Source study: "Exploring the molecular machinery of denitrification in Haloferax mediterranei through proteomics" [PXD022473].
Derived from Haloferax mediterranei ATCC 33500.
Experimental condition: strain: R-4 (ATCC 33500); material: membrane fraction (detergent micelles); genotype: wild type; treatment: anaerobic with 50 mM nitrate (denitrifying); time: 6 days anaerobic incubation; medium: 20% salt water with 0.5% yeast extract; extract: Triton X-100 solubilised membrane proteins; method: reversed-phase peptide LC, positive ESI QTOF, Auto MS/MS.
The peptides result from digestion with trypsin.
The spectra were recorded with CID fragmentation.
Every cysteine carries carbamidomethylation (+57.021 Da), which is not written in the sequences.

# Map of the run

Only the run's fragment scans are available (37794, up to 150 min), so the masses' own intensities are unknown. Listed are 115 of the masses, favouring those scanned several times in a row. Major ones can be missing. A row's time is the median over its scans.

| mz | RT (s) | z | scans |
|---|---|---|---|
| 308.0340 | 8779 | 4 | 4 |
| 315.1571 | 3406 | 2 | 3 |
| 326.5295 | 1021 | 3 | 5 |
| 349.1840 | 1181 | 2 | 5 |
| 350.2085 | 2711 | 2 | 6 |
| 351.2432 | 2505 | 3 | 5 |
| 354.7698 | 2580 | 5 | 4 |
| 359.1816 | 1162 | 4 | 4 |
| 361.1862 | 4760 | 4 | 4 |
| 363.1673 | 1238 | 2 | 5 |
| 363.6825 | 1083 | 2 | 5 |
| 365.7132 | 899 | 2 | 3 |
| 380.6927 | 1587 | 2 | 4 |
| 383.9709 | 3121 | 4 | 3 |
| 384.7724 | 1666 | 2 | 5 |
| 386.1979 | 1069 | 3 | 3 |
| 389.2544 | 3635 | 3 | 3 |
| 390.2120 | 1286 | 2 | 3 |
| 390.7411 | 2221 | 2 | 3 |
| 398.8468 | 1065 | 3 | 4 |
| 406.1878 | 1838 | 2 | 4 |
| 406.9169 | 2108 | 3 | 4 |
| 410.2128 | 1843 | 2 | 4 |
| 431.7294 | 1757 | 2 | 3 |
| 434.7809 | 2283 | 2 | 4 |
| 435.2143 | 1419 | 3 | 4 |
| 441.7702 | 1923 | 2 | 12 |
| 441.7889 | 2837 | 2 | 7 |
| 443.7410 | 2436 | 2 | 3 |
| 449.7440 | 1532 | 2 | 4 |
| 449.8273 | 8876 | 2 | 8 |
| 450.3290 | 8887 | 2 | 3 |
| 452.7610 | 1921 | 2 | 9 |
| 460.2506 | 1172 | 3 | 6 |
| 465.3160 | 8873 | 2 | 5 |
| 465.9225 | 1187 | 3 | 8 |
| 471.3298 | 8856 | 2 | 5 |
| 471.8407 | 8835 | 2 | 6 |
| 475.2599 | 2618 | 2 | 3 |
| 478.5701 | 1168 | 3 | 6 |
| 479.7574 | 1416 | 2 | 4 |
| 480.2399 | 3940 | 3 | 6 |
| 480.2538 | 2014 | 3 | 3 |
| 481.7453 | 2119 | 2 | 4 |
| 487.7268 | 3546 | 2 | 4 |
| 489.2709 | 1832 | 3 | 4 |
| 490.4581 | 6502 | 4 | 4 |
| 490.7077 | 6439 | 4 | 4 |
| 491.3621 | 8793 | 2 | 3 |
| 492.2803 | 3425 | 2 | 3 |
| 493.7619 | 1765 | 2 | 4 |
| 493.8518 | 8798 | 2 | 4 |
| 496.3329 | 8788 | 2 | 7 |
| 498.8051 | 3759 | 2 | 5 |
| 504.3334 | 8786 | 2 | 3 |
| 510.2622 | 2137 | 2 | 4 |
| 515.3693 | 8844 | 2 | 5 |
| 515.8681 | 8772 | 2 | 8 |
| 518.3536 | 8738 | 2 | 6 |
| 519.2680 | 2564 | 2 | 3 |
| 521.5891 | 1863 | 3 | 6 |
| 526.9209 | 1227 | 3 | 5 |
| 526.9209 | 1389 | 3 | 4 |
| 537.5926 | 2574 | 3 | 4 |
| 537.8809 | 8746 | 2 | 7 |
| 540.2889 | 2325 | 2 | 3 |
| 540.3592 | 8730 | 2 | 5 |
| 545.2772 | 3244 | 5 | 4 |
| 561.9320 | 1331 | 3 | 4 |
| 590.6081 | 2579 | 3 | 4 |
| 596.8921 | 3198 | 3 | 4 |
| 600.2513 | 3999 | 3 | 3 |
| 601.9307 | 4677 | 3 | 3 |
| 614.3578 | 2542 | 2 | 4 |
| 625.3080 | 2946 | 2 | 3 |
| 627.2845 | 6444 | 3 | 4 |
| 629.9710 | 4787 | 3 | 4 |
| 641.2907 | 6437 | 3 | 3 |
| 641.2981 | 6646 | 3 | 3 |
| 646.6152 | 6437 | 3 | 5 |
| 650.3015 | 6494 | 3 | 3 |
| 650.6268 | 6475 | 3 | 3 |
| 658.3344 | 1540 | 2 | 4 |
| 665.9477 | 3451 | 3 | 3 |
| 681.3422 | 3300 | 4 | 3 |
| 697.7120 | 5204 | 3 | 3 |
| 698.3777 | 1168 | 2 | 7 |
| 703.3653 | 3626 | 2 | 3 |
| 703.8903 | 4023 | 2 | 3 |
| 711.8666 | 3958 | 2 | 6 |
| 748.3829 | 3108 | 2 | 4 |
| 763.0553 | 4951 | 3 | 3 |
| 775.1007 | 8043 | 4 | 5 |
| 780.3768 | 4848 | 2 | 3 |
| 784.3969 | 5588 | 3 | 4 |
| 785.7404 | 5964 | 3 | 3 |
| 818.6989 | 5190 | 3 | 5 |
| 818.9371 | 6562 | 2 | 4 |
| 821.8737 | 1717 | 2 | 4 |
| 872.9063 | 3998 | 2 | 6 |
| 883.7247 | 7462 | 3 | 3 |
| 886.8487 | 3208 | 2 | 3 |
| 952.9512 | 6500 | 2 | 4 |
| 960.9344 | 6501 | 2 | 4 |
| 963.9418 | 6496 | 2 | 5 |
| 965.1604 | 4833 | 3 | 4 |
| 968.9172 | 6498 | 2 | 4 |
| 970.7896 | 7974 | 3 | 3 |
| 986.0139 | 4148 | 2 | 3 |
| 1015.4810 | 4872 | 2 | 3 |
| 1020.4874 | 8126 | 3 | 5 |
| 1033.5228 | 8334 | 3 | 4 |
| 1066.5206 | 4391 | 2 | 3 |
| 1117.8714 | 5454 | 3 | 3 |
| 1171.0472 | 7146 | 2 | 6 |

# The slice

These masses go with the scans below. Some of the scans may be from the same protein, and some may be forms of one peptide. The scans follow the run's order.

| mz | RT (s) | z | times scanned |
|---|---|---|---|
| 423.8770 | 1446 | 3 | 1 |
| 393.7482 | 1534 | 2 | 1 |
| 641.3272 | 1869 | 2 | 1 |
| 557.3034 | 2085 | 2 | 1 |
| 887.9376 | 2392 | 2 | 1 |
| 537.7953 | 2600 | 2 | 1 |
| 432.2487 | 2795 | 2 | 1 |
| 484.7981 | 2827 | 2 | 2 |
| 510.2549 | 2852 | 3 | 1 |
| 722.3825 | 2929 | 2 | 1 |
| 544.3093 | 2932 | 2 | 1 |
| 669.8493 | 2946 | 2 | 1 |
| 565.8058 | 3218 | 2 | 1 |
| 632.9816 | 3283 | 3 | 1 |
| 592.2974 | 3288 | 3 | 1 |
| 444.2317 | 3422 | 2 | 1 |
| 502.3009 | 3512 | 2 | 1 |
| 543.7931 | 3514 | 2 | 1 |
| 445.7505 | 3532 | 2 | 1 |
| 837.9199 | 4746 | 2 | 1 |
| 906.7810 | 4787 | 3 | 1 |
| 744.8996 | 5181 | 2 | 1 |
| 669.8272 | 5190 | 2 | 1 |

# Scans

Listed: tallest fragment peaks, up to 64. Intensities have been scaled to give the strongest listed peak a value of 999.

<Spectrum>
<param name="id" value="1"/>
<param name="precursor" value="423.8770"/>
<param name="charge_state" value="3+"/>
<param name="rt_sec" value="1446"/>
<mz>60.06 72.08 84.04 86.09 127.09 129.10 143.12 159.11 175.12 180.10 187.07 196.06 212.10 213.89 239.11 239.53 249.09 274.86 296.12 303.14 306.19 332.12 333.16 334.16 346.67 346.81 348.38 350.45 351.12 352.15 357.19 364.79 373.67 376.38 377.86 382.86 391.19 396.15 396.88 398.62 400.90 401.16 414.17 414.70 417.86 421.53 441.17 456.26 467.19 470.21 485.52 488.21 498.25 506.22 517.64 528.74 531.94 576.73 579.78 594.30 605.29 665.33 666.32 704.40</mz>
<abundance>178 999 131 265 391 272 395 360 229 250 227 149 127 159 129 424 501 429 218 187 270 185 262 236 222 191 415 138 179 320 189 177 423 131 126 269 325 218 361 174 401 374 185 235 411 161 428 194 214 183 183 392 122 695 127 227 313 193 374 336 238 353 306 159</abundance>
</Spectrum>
Candidates, best first:
#1 EHEVVAVDTDR, good, 95%
Source protein: NADH oxidase (noxA1, I3RAZ3)
Ion assignments: imm. V at 72.08, imm. E-H2O at 84.04, y1 at 175.12, a2 at 239.11, b2-H2O at 249.09, y5++ at 303.14, b6++ at 333.16, b3 at 396.15, precursor-H2O+++ at 417.86, y4-H2O at 488.21, y4 at 506.22, b5 at 594.30, y5 at 605.29, b6 at 665.33

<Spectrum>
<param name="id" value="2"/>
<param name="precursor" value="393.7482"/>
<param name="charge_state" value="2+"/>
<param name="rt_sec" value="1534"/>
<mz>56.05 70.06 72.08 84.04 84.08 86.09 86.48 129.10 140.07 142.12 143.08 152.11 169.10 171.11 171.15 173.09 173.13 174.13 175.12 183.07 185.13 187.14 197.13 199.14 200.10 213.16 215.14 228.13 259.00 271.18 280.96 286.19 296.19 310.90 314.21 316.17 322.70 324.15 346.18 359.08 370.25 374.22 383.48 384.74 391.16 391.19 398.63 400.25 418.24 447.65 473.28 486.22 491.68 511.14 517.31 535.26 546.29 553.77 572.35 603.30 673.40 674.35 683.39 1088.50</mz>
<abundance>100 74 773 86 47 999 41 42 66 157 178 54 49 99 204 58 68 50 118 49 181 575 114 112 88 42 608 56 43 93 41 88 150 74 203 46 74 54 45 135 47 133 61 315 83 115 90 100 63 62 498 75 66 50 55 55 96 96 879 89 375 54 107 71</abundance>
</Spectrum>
Candidates, best first:
#1 LTVVQAR, firm, 99%
Source protein: arginine decarboxylase (pdaD, I3R684)
Ion assignments: imm. V at 72.08, imm. L/I at 86.09, int(VV-CO) at 171.15, y1 at 175.12, a2 at 187.14, b2-H2O at 197.13, int(VV) at 199.14, b2 at 215.14, b3 at 314.21, y3 at 374.22, precursor-H2O++ at 384.74, y4 at 473.28, y5 at 572.35, y6 at 673.40

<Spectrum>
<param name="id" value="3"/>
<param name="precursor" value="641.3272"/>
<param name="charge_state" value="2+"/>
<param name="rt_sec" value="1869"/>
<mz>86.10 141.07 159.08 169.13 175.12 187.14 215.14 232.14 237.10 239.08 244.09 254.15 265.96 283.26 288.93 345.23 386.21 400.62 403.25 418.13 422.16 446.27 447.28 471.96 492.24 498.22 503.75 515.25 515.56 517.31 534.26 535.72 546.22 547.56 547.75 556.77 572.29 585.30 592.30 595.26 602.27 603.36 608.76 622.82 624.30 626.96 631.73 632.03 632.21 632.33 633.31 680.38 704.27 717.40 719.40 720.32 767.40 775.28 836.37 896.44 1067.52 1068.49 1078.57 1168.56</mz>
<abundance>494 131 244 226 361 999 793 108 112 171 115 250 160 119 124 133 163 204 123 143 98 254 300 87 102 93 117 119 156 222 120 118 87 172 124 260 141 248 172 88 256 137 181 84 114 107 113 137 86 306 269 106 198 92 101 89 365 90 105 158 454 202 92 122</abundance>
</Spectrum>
Candidates, best first:
#1 LTGNESYATVAR, firm, 99%
Source protein: Thioredoxin domain protein (HFX_1748, I3R5E4)
Ion assignments: imm. L/I at 86.10, int(TG-H2O) at 141.07, int(TG) at 159.08, y1 at 175.12, a2 at 187.14, b2 at 215.14, b3-H2O at 254.15, y3 at 345.23, b4 at 386.21, y4 at 446.27, b5-NH3 at 498.22, b5 at 515.25, y5 at 517.31, y10++ at 534.26, b6 at 602.27, precursor-H2O++ at 632.33, y6 at 680.38, y7 at 767.40, b8 at 836.37, y8 at 896.44, y10 at 1067.52, y11 at 1168.56

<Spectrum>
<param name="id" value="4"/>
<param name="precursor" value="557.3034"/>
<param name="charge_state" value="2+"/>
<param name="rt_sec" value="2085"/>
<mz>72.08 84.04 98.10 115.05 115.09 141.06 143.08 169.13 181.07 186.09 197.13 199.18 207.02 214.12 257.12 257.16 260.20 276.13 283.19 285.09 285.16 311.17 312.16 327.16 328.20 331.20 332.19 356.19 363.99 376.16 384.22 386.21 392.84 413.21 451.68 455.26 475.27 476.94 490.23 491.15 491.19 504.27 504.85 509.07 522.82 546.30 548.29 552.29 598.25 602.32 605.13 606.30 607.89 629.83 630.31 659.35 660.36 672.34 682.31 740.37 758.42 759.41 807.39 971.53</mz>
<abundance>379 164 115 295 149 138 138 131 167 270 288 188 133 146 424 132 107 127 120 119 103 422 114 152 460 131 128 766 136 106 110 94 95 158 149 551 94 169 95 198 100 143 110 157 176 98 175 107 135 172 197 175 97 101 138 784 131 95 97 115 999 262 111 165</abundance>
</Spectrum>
Candidates, best first:
#1 AAGGVVGGADIAR, good, 90%
Source protein: Glycerol-3-phosphate dehydrogenase (glpB, I3R4Z6)
Ion assignments: imm. V at 72.08, b2 at 143.08, int(AGG) at 186.09, int(GGV) at 214.12, b4 at 257.12, int(AGGV) at 285.16, a5 at 328.20, b5 at 356.19, b6 at 455.26, precursor-H2O++ at 548.29, y6 at 602.32, y7 at 659.35, y8 at 758.42, y11 at 971.53

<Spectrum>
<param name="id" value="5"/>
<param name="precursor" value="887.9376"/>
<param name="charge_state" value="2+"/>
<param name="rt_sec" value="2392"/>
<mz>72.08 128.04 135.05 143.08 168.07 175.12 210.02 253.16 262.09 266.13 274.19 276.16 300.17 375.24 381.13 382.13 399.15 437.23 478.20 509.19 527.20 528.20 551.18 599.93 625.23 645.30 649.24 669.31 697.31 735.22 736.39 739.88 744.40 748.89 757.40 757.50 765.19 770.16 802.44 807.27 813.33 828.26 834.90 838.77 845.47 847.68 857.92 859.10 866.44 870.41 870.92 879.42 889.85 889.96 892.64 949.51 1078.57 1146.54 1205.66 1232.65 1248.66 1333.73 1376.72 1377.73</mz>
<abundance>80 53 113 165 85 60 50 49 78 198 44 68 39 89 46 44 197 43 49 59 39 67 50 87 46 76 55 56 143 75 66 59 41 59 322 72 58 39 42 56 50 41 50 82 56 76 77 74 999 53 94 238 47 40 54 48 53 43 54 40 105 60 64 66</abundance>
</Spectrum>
Candidates, best first:
#1 GPGIDEQDPEALAHAVR, tentative, 60%
Source protein: 2-amino-3,7-dideoxy-D-threo-hept-6-ulosonate synthase (fbaB, I3R2L2), if the peptide is right
Ion assignments: imm. V at 72.08, y1 at 175.12, y2 at 274.19, b7 at 697.31, precursor-NH3++ at 879.42, y10 at 1078.57

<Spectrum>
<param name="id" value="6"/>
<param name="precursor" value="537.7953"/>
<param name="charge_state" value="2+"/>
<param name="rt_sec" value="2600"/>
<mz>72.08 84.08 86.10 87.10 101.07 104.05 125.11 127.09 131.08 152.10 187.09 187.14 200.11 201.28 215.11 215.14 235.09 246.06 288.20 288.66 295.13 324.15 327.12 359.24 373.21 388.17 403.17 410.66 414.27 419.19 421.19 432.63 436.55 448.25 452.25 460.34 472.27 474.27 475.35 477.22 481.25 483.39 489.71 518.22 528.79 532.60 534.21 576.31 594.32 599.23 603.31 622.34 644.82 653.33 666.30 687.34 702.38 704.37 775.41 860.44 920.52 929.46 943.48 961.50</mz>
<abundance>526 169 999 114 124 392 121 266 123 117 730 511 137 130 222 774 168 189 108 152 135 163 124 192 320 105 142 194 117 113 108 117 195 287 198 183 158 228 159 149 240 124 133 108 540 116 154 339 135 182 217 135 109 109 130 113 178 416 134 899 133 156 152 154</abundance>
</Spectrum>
Candidates, best first:
#1 LTGTVEDALR, firm, 99%
Source protein: 2-amino-3,7-dideoxy-D-threo-hept-6-ulosonate synthase (fbaB, I3R2L2)
Ion assignments: imm. V at 72.08, imm. L/I at 86.10, a2 at 187.14, b2 at 215.14, y2 at 288.20, y3 at 359.24, b4 at 373.21, b5 at 472.27, y4 at 474.27, y9++ at 481.25, precursor-H2O++ at 528.79, y5 at 603.31, y6 at 702.38, y8 at 860.44, y9-H2O at 943.48, y9 at 961.50

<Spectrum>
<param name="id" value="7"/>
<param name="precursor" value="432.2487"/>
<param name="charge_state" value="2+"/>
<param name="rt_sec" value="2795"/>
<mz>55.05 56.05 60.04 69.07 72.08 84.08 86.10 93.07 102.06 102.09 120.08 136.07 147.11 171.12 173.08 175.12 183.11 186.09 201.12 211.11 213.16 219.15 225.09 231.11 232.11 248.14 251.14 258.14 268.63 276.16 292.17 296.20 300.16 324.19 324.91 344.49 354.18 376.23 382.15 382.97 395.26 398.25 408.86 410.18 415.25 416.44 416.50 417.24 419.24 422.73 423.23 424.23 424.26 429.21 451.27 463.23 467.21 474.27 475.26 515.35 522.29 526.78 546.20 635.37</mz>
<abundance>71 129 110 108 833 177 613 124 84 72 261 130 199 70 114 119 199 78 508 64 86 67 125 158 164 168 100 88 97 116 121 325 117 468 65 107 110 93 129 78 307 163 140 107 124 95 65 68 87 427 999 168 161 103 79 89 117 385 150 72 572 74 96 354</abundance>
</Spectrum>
Candidates, best first:
#1 EVIVFEK, fair, 70%
Source protein: NADH oxidase (noxA1, I3RAZ3), if the peptide is right
Ion assignments: imm. V at 72.08, imm. L/I at 86.10, a1 at 102.06, imm. F at 120.08, y1 at 147.11, a2 at 201.12, b2-H2O at 211.11, int(VI) at 213.16, y2 at 276.16, b3-H2O at 324.19, y3 at 423.23, y4 at 522.29, y5 at 635.37

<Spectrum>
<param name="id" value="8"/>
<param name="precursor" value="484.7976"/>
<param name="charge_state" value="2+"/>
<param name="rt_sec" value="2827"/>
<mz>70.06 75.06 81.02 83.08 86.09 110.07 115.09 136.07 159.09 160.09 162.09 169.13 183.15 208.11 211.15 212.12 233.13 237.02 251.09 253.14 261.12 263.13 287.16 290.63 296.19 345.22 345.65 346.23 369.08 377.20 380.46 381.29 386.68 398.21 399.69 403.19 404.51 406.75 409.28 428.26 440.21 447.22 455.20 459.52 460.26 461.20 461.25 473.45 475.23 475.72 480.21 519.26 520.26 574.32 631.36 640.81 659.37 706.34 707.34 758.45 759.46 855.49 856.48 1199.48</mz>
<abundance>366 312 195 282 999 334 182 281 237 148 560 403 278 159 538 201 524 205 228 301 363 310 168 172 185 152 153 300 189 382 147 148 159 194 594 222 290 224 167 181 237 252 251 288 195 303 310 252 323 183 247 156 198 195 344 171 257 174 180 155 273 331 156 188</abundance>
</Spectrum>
Candidates, best first:
#1 LPVVIAGGSR, good, 90%
Source protein: 2-amino-3,7-dideoxy-D-threo-hept-6-ulosonate synthase (fbaB, I3R2L2)
Ion assignments: imm. P at 70.06, imm. L/I at 86.09, a2 at 183.15, b2 at 211.15, a4 at 381.29, b4 at 409.28, y9++ at 428.26, y5 at 447.22, y8 at 758.45, y9 at 855.49

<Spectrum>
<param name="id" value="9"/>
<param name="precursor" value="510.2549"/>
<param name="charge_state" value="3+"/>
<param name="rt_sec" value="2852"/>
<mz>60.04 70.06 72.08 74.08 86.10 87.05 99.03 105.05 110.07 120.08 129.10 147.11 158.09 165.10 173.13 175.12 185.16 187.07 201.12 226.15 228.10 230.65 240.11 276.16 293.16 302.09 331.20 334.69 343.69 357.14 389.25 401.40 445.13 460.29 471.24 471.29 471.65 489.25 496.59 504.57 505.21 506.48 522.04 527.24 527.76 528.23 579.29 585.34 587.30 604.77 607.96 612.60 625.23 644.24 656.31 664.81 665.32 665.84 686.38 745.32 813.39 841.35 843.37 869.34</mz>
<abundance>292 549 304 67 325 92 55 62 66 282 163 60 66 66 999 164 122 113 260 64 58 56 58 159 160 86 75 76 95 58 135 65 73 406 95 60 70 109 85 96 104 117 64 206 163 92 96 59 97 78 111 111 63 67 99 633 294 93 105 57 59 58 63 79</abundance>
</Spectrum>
Candidates, best first:
#1 SIFQHDDPEAITR, firm, 99%
Source protein: 2-amino-3,7-dideoxy-D-threo-hept-6-ulosonate synthase (fbaB, I3R2L2)
Ion assignments: a1 at 60.04, imm. P at 70.06, imm. L/I at 86.10, imm. H at 110.07, imm. F at 120.08, y1-NH3 at 158.09, a2 at 173.13, y1 at 175.12, b2 at 201.12, y4++ at 230.65, y2 at 276.16, y6-H2O++ at 334.69, y6++ at 343.69, y3 at 389.25, y4 at 460.29, precursor-NH3+++ at 504.57, y9++ at 527.24, y11-NH3++ at 656.31, y11++ at 664.81, y6 at 686.38, b7 at 843.37

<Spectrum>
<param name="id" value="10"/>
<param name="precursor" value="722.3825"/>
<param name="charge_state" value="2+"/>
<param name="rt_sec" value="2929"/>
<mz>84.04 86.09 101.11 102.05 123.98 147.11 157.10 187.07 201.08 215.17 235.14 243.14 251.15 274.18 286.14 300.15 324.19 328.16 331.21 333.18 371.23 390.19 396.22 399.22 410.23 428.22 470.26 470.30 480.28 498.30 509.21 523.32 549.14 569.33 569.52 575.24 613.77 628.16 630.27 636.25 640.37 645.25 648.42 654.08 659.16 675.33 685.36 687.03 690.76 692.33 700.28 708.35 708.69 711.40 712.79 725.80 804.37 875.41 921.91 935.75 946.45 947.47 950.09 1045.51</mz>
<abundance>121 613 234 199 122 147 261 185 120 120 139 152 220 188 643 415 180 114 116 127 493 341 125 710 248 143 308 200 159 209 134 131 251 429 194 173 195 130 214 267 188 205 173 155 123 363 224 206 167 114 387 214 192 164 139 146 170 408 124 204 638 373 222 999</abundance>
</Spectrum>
Candidates, best first:
#1 VGEIVAAEGIDGADK, good, 90%
Source protein: Methionine--tRNA ligase (metG, I3R2P1)
Ion assignments: imm. L/I at 86.09, imm. E at 102.05, b2 at 157.10, b3 at 286.14, int(GEI) at 300.15, y3 at 333.18, a4 at 371.23, y4 at 390.19, b4 at 399.22, a5 at 470.30, b5-H2O at 480.28, b5 at 498.30, b6 at 569.33, b7 at 640.37, y7 at 675.33, y8 at 804.37, y9 at 875.41, y10 at 946.45, y11 at 1045.51

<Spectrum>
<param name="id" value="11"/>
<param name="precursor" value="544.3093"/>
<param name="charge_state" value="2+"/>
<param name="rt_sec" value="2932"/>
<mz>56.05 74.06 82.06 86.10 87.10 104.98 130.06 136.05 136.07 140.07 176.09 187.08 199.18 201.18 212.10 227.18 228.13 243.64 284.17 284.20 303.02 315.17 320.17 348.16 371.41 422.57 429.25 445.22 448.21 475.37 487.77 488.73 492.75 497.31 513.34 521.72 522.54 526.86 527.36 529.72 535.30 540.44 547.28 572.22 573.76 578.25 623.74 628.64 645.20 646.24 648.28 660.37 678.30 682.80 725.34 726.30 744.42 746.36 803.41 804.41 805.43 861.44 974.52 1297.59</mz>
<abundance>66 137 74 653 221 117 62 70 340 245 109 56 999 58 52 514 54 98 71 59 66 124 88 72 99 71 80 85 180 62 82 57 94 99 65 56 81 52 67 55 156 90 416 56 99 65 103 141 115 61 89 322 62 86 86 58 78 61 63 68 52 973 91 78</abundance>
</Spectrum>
Candidates, best first:
#1 LLGGSIVGTDR, firm, 99%
Source protein: NADH oxidase (noxA1, I3RAZ3)
Ion assignments: imm. L/I at 86.10, a2 at 199.18, b2 at 227.18, int(LGG) at 228.13, b3 at 284.20, int(LGGS) at 315.17, y4 at 448.21, y10++ at 487.77, precursor-H2O++ at 535.30, y5 at 547.28, y6 at 660.37, y8 at 804.41, y9 at 861.44, y10 at 974.52

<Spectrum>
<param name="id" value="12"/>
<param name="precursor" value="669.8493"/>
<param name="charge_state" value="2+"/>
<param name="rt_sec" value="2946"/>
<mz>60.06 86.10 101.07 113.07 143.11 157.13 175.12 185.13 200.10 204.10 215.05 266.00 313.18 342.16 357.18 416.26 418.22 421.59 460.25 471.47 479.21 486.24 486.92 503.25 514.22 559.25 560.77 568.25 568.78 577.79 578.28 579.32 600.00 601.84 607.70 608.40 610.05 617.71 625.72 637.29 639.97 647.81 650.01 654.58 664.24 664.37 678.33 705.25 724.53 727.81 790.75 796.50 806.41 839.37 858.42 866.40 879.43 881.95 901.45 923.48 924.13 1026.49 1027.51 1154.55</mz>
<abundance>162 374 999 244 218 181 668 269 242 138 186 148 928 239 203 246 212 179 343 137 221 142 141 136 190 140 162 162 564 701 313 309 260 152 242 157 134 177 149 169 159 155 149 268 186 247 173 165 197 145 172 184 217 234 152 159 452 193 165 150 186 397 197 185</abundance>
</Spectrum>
Candidates, best first:
#1 LAQFGNEYIQR, firm, 99%
Source protein: Methionine--tRNA ligase (metG, I3R2P1)
Ion assignments: imm. L/I at 86.10, imm. Q at 101.07, a2 at 157.13, y1 at 175.12, b2 at 185.13, b3 at 313.18, y3 at 416.26, b4 at 460.25, y9-H2O++ at 568.78, y9++ at 577.79, y4 at 579.32, y7 at 879.43, y8 at 1026.49, y9 at 1154.55

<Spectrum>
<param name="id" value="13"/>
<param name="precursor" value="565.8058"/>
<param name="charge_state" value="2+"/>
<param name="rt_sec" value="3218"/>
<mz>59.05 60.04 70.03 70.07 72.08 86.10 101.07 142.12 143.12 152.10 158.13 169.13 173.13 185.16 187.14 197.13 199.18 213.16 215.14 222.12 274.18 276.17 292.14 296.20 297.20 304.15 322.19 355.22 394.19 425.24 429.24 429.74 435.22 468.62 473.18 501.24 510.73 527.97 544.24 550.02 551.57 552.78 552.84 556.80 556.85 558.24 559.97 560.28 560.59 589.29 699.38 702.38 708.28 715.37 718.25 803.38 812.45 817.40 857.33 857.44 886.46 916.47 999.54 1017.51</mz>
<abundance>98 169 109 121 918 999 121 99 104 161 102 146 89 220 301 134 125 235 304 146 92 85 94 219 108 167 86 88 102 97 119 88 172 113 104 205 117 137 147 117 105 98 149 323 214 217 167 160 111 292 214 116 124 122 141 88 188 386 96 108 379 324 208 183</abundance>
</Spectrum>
Candidates, best first:
#1 LTVDIGVEER, firm, 99%
Source protein: Methionine--tRNA ligase (metG, I3R2P1)
Ion assignments: imm. V at 72.08, imm. L/I at 86.10, a2 at 187.14, b2-H2O at 197.13, b2 at 215.14, b3-H2O at 296.20, b4 at 429.24, precursor-H2O++ at 556.80, y5 at 589.29, y6 at 702.38, y7 at 817.40, y8 at 916.47, y9 at 1017.51

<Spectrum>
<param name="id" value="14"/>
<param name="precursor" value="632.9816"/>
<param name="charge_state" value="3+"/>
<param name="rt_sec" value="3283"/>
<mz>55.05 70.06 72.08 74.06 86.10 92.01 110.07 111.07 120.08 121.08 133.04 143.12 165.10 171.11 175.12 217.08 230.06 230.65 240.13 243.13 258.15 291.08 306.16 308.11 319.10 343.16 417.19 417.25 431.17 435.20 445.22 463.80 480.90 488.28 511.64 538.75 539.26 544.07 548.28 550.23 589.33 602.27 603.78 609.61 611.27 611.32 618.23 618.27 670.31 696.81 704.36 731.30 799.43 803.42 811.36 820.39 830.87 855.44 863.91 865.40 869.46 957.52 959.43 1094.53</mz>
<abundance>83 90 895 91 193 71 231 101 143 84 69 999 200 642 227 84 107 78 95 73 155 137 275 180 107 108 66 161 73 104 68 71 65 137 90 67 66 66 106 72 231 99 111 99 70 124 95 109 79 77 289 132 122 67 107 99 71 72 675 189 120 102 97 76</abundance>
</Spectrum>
Candidates, best first:
#1 AVSAVIHDDADVDTALER, good, 90%
Source protein: 2-amino-3,7-dideoxy-D-threo-hept-6-ulosonate synthase (fbaB, I3R2L2)
Ion assignments: imm. V at 72.08, imm. T at 74.06, imm. L/I at 86.10, imm. H at 110.07, a2 at 143.12, b2 at 171.11, y1 at 175.12, int(DT) at 217.08, b3-H2O at 240.13, b3 at 258.15, y3 at 417.25, y4 at 488.28, b11-H2O++ at 538.75, y5 at 589.33, y6 at 704.36, y7 at 803.42, y15++ at 820.39, y16++ at 863.91, b11 at 1094.53

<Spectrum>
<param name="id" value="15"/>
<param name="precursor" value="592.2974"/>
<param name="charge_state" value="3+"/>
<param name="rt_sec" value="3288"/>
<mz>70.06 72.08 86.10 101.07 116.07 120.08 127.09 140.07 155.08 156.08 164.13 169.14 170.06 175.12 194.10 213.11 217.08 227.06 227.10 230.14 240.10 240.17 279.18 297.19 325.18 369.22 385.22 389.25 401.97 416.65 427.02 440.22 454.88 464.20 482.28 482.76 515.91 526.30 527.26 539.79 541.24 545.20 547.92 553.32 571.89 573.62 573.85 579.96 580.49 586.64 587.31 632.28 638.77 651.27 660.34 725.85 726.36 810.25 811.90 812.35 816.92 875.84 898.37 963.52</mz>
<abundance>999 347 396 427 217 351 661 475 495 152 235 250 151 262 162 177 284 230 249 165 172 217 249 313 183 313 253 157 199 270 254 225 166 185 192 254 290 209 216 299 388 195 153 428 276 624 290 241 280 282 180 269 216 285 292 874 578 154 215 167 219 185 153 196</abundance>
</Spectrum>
Candidates, best first:
#1 GPGIDEQDPEALAHAVR, firm, 99%
Source protein: 2-amino-3,7-dideoxy-D-threo-hept-6-ulosonate synthase (fbaB, I3R2L2)
Ion assignments: imm. P at 70.06, imm. V at 72.08, imm. L/I at 86.10, a2 at 127.09, b2 at 155.08, y1 at 175.12, a4 at 297.19, b4 at 325.18, y7++ at 369.22, b5 at 440.22, y4 at 482.28, y10++ at 539.79, y5 at 553.32, y13++ at 725.85, b8 at 812.35, y9 at 963.52

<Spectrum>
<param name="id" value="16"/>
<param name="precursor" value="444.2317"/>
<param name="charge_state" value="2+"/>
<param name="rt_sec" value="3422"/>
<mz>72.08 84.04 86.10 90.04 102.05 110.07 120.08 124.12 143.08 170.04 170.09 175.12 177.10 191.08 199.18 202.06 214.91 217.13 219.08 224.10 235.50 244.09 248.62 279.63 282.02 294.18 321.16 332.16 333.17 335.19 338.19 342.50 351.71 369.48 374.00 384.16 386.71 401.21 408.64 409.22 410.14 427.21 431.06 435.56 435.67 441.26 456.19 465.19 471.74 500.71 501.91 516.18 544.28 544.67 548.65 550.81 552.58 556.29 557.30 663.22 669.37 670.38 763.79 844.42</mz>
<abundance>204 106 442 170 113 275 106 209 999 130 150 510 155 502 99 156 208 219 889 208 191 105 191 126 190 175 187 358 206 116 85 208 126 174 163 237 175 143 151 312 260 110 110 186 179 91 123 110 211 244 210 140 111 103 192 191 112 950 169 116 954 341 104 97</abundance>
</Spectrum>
Candidates, best first:
#1 SMLFAYR, good, 90%
Source protein: Methionine--tRNA ligase (metG, I3R2P1)
Ion assignments: imm. L/I at 86.10, imm. F at 120.08, y1 at 175.12, a2 at 191.08, b2 at 219.08, y2-NH3 at 321.16, b3 at 332.16, y5++ at 335.19, y2 at 338.19, y3 at 409.22, y4 at 556.29, y5 at 669.37

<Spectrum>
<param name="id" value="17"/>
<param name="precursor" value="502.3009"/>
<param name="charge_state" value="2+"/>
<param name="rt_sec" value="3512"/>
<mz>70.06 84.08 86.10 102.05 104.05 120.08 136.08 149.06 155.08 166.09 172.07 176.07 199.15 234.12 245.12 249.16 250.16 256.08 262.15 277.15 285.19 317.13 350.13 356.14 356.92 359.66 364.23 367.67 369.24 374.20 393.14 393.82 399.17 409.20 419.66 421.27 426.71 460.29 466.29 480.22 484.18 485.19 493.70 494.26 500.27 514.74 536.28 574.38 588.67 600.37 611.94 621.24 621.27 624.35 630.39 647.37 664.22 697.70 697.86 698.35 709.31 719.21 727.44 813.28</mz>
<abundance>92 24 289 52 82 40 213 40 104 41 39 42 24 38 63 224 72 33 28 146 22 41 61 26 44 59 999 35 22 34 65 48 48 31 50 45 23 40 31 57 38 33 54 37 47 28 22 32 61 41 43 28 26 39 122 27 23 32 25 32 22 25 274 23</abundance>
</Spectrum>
Candidates, best first:
#1 YLPGLVVSR, firm, 98%
Source protein: Thioredoxin domain protein (HFX_1748, I3R5E4)
Ion assignments: imm. P at 70.06, imm. L/I at 86.10, imm. Y at 136.08, int(PG) at 155.08, y2-NH3 at 245.12, a2 at 249.16, y2 at 262.15, b2 at 277.15, y7++ at 364.23, y4 at 460.29, y6 at 630.39, y7 at 727.44

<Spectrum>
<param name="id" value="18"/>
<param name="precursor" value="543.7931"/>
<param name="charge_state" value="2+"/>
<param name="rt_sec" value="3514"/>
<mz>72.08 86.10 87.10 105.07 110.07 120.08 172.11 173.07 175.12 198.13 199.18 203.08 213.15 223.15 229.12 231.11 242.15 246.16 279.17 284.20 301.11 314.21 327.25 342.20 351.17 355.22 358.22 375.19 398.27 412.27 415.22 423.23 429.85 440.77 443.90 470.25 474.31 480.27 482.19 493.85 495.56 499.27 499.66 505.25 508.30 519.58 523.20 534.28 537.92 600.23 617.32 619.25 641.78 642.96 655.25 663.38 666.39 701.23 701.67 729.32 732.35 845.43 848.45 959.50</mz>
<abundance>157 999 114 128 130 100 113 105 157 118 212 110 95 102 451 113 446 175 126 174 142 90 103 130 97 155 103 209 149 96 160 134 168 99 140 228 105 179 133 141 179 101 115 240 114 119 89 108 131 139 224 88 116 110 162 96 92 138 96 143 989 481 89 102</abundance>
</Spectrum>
Candidates, best first:
#1 AGLIDLEEAR, firm, 99%
Source protein: NADH oxidase (noxA1, I3RAZ3)
Ion assignments: imm. L/I at 86.10, y1 at 175.12, b3 at 242.15, y2 at 246.16, int(GLI) at 284.20, int(LID) at 342.20, y3 at 375.19, y7++ at 423.23, b5 at 470.25, y9-H2O++ at 499.27, y5 at 617.32, y6 at 732.35, y7 at 845.43

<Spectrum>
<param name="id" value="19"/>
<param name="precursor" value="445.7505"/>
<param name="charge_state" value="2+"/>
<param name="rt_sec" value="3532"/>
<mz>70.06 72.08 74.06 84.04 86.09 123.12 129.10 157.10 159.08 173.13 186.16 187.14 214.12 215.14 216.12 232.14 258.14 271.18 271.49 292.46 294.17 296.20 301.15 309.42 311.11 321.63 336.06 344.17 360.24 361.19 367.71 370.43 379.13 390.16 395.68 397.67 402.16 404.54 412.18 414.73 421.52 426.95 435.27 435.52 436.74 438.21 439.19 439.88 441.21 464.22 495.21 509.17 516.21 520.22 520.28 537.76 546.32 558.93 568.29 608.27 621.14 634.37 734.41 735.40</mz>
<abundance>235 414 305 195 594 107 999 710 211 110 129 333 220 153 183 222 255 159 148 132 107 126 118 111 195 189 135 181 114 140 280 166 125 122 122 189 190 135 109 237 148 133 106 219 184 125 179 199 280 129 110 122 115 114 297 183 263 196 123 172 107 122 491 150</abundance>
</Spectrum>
Candidates, best first:
#1 GVTLEFPK, tentative, 55%
Source protein: Glycerol-3-phosphate dehydrogenase (glpB, I3R4Z6), if the peptide is right
Ion assignments: imm. P at 70.06, imm. V at 72.08, imm. T at 74.06, imm. E-H2O at 84.04, imm. L/I at 86.09, a2 at 129.10, b2 at 157.10, b3 at 258.14, y6++ at 367.71, precursor-H2O++ at 436.74, y4 at 520.28, y6 at 734.41

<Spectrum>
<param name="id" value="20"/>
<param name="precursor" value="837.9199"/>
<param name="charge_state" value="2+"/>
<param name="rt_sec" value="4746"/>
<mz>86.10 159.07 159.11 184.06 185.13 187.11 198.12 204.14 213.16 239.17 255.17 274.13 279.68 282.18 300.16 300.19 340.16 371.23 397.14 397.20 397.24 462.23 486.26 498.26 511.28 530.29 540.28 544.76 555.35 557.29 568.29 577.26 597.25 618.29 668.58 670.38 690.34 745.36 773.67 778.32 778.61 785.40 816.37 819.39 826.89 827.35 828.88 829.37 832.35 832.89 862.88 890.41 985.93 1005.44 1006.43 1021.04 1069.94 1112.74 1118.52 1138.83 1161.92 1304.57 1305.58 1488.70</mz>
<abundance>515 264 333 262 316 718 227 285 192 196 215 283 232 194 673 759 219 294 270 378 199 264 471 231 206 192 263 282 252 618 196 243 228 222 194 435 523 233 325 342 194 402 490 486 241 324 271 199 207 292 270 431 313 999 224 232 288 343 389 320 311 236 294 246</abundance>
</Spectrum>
Candidates, best first:
#1 SVLADAIDAELDGETR, firm, 99%
Source protein: Glycerol-3-phosphate dehydrogenase (glpB, I3R4Z6)
Ion assignments: imm. L/I at 86.10, a2 at 159.11, b2 at 187.11, int(VL) at 213.16, b3-H2O at 282.18, int(LAD) at 300.16, b3 at 300.19, b4 at 371.23, y4 at 462.23, b5 at 486.26, b6 at 557.29, y5 at 577.26, b7 at 670.38, y6 at 690.34, b8 at 785.40, y7 at 819.39, y8 at 890.41, y9 at 1005.44, y10 at 1118.52, y12 at 1304.57, y12 iso1 at 1305.58, y14 at 1488.70

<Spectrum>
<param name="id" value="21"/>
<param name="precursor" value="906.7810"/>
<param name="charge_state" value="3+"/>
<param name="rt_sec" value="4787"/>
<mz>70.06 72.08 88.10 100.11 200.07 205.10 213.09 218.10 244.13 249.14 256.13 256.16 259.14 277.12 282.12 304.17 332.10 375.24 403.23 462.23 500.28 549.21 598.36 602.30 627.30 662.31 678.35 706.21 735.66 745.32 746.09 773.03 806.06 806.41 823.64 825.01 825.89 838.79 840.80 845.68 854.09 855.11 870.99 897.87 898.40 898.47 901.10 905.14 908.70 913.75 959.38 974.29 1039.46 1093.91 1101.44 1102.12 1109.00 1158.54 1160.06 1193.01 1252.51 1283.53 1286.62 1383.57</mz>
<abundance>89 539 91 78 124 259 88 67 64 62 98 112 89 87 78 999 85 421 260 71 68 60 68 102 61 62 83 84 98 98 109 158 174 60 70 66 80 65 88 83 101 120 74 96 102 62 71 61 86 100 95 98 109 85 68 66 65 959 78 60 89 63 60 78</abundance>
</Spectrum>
Candidates, best first:
#1 FGVVPDDELRPTDEDGAVQFENLR, good, 90%
Source protein: Glycerol-3-phosphate dehydrogenase (glpB, I3R4Z6)
Ion assignments: imm. P at 70.06, imm. V at 72.08, b2 at 205.10, int(PD) at 213.09, int(GVV) at 256.16, b3 at 304.17, a4 at 375.24, b4 at 403.23, b5 at 500.28, y5 at 678.35, y6 at 806.41, b17-H2O++ at 898.40, precursor-NH3+++ at 901.10, y20++ at 1158.54

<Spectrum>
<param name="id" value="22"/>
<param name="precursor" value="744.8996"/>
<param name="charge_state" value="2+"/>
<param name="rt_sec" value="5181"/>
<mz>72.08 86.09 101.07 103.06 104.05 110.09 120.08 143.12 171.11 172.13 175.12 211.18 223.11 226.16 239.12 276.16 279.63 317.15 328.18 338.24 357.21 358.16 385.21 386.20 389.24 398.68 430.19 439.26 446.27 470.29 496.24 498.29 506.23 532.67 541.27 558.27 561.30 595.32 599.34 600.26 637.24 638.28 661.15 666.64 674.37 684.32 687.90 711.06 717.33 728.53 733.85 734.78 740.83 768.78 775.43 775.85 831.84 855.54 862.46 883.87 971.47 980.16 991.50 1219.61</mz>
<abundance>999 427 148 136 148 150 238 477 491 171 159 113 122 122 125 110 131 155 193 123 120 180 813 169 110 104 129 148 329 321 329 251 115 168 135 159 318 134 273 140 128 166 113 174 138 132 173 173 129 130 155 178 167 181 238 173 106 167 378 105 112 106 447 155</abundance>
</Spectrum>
Candidates, best first:
#1 GLVDIESTIDGITR, firm, 99%
Source protein: 2-amino-3,7-dideoxy-D-threo-hept-6-ulosonate synthase (fbaB, I3R2L2)
Ion assignments: imm. V at 72.08, imm. L/I at 86.09, a2 at 143.12, b2 at 171.11, y1 at 175.12, y2 at 276.16, int(LVD) at 328.18, a4 at 357.21, int(DIE) at 358.16, b4 at 385.21, y3 at 389.24, y4 at 446.27, a5 at 470.29, b5 at 498.29, y5 at 561.30, y6 at 674.37, y7 at 775.43, y8 at 862.46, y9 at 991.50, y11 at 1219.61

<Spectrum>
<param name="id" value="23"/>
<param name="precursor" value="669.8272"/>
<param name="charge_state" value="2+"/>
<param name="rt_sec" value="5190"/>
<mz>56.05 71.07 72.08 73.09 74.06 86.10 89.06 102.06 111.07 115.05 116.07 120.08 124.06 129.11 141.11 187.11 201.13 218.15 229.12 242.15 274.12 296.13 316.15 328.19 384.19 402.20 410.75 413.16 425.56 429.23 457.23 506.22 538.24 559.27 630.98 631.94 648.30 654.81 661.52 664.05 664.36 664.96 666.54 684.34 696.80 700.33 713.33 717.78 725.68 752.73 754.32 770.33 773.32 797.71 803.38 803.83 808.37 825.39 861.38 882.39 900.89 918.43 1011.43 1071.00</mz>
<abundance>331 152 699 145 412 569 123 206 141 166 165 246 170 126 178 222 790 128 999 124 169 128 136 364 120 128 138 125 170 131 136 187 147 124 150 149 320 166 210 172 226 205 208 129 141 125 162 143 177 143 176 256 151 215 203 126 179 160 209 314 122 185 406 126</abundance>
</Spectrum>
Candidates, best first:
#1 DLVESFAESWR, good, 90%
Source protein: Thioredoxin domain protein (HFX_1748, I3R5E4)
Ion assignments: imm. V at 72.08, imm. L/I at 86.10, imm. F at 120.08, imm. R at 129.11, a2 at 201.13, b2 at 229.12, y5-NH3++ at 316.15, b3 at 328.19, b4 at 457.23, y8++ at 506.22, y4-H2O at 559.27, y5 at 648.30, y7 at 882.39, y8 at 1011.43

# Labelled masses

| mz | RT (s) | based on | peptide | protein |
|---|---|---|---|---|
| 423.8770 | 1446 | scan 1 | EHEVVAVDTDR | noxA1 |
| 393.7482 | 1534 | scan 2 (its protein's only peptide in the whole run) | LTVVQAR | pdaD (rests on one peptide) |
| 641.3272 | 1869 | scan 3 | LTGNESYATVAR | Thioredoxin domain protein (I3R5E4) |
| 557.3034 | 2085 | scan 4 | AAGGVVGGADIAR | glpB |
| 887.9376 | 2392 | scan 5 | GPGIDEQDPEALAHAVR (uncertain) | fbaB, if the peptide is right |
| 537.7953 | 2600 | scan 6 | LTGTVEDALR | fbaB |
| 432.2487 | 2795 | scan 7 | EVIVFEK (uncertain) | noxA1, if the peptide is right |
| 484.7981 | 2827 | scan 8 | LPVVIAGGSR | fbaB |
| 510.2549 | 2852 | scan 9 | SIFQHDDPEAITR | fbaB |
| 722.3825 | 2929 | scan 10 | VGEIVAAEGIDGADK | metG |
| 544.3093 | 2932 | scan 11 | LLGGSIVGTDR | noxA1 |
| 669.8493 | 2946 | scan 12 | LAQFGNEYIQR | metG |
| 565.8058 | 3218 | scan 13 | LTVDIGVEER | metG |
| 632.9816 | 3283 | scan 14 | AVSAVIHDDADVDTALER | fbaB |
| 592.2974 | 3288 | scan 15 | GPGIDEQDPEALAHAVR | fbaB |
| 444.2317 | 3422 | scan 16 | SMLFAYR | metG |
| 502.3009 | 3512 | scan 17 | YLPGLVVSR | Thioredoxin domain protein (I3R5E4) |
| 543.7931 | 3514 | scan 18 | AGLIDLEEAR | noxA1 |
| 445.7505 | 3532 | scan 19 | GVTLEFPK (uncertain) | glpB, if the peptide is right |
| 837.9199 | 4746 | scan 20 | SVLADAIDAELDGETR | glpB |
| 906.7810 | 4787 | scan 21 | FGVVPDDELRPTDEDGAVQFENLR | glpB |
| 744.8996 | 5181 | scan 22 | GLVDIESTIDGITR | fbaB |
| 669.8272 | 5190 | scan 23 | DLVESFAESWR | Thioredoxin domain protein (I3R5E4) |

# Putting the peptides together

- Scans 1, 11 and 18: 3 peptides of NADH oxidase (noxA1, I3RAZ3). These scans cover residues 79-89, 367-376 and 415-425 of its 475 residues. Scan 7 may belong here too.
- Scans 3, 17 and 23: 3 peptides of Thioredoxin domain protein (HFX_1748, I3R5E4). These scans cover residues 141-151, 292-303 and 631-639 of its 703 residues.
- Scans 4, 20 and 21: 3 peptides of Glycerol-3-phosphate dehydrogenase (glpB, I3R4Z6). These scans cover residues 203-218 and 361-397 of its 422 residues. Scan 19 may belong here too.
- Scans 6, 8, 9, 14, 15 and 22: 6 peptides of 2-amino-3,7-dideoxy-D-threo-hept-6-ulosonate synthase (fbaB, I3R2L2). These scans cover residues 36-49, 93-102, 148-164, 194-203 and 229-259 of its 266 residues. Scan 5 may belong here too.
- Scans 10, 12, 13 and 16: 4 peptides of Methionine--tRNA ligase (metG, I3R2P1). These scans cover residues 401-407, 451-461, 603-617 and 621-630 of its 693 residues.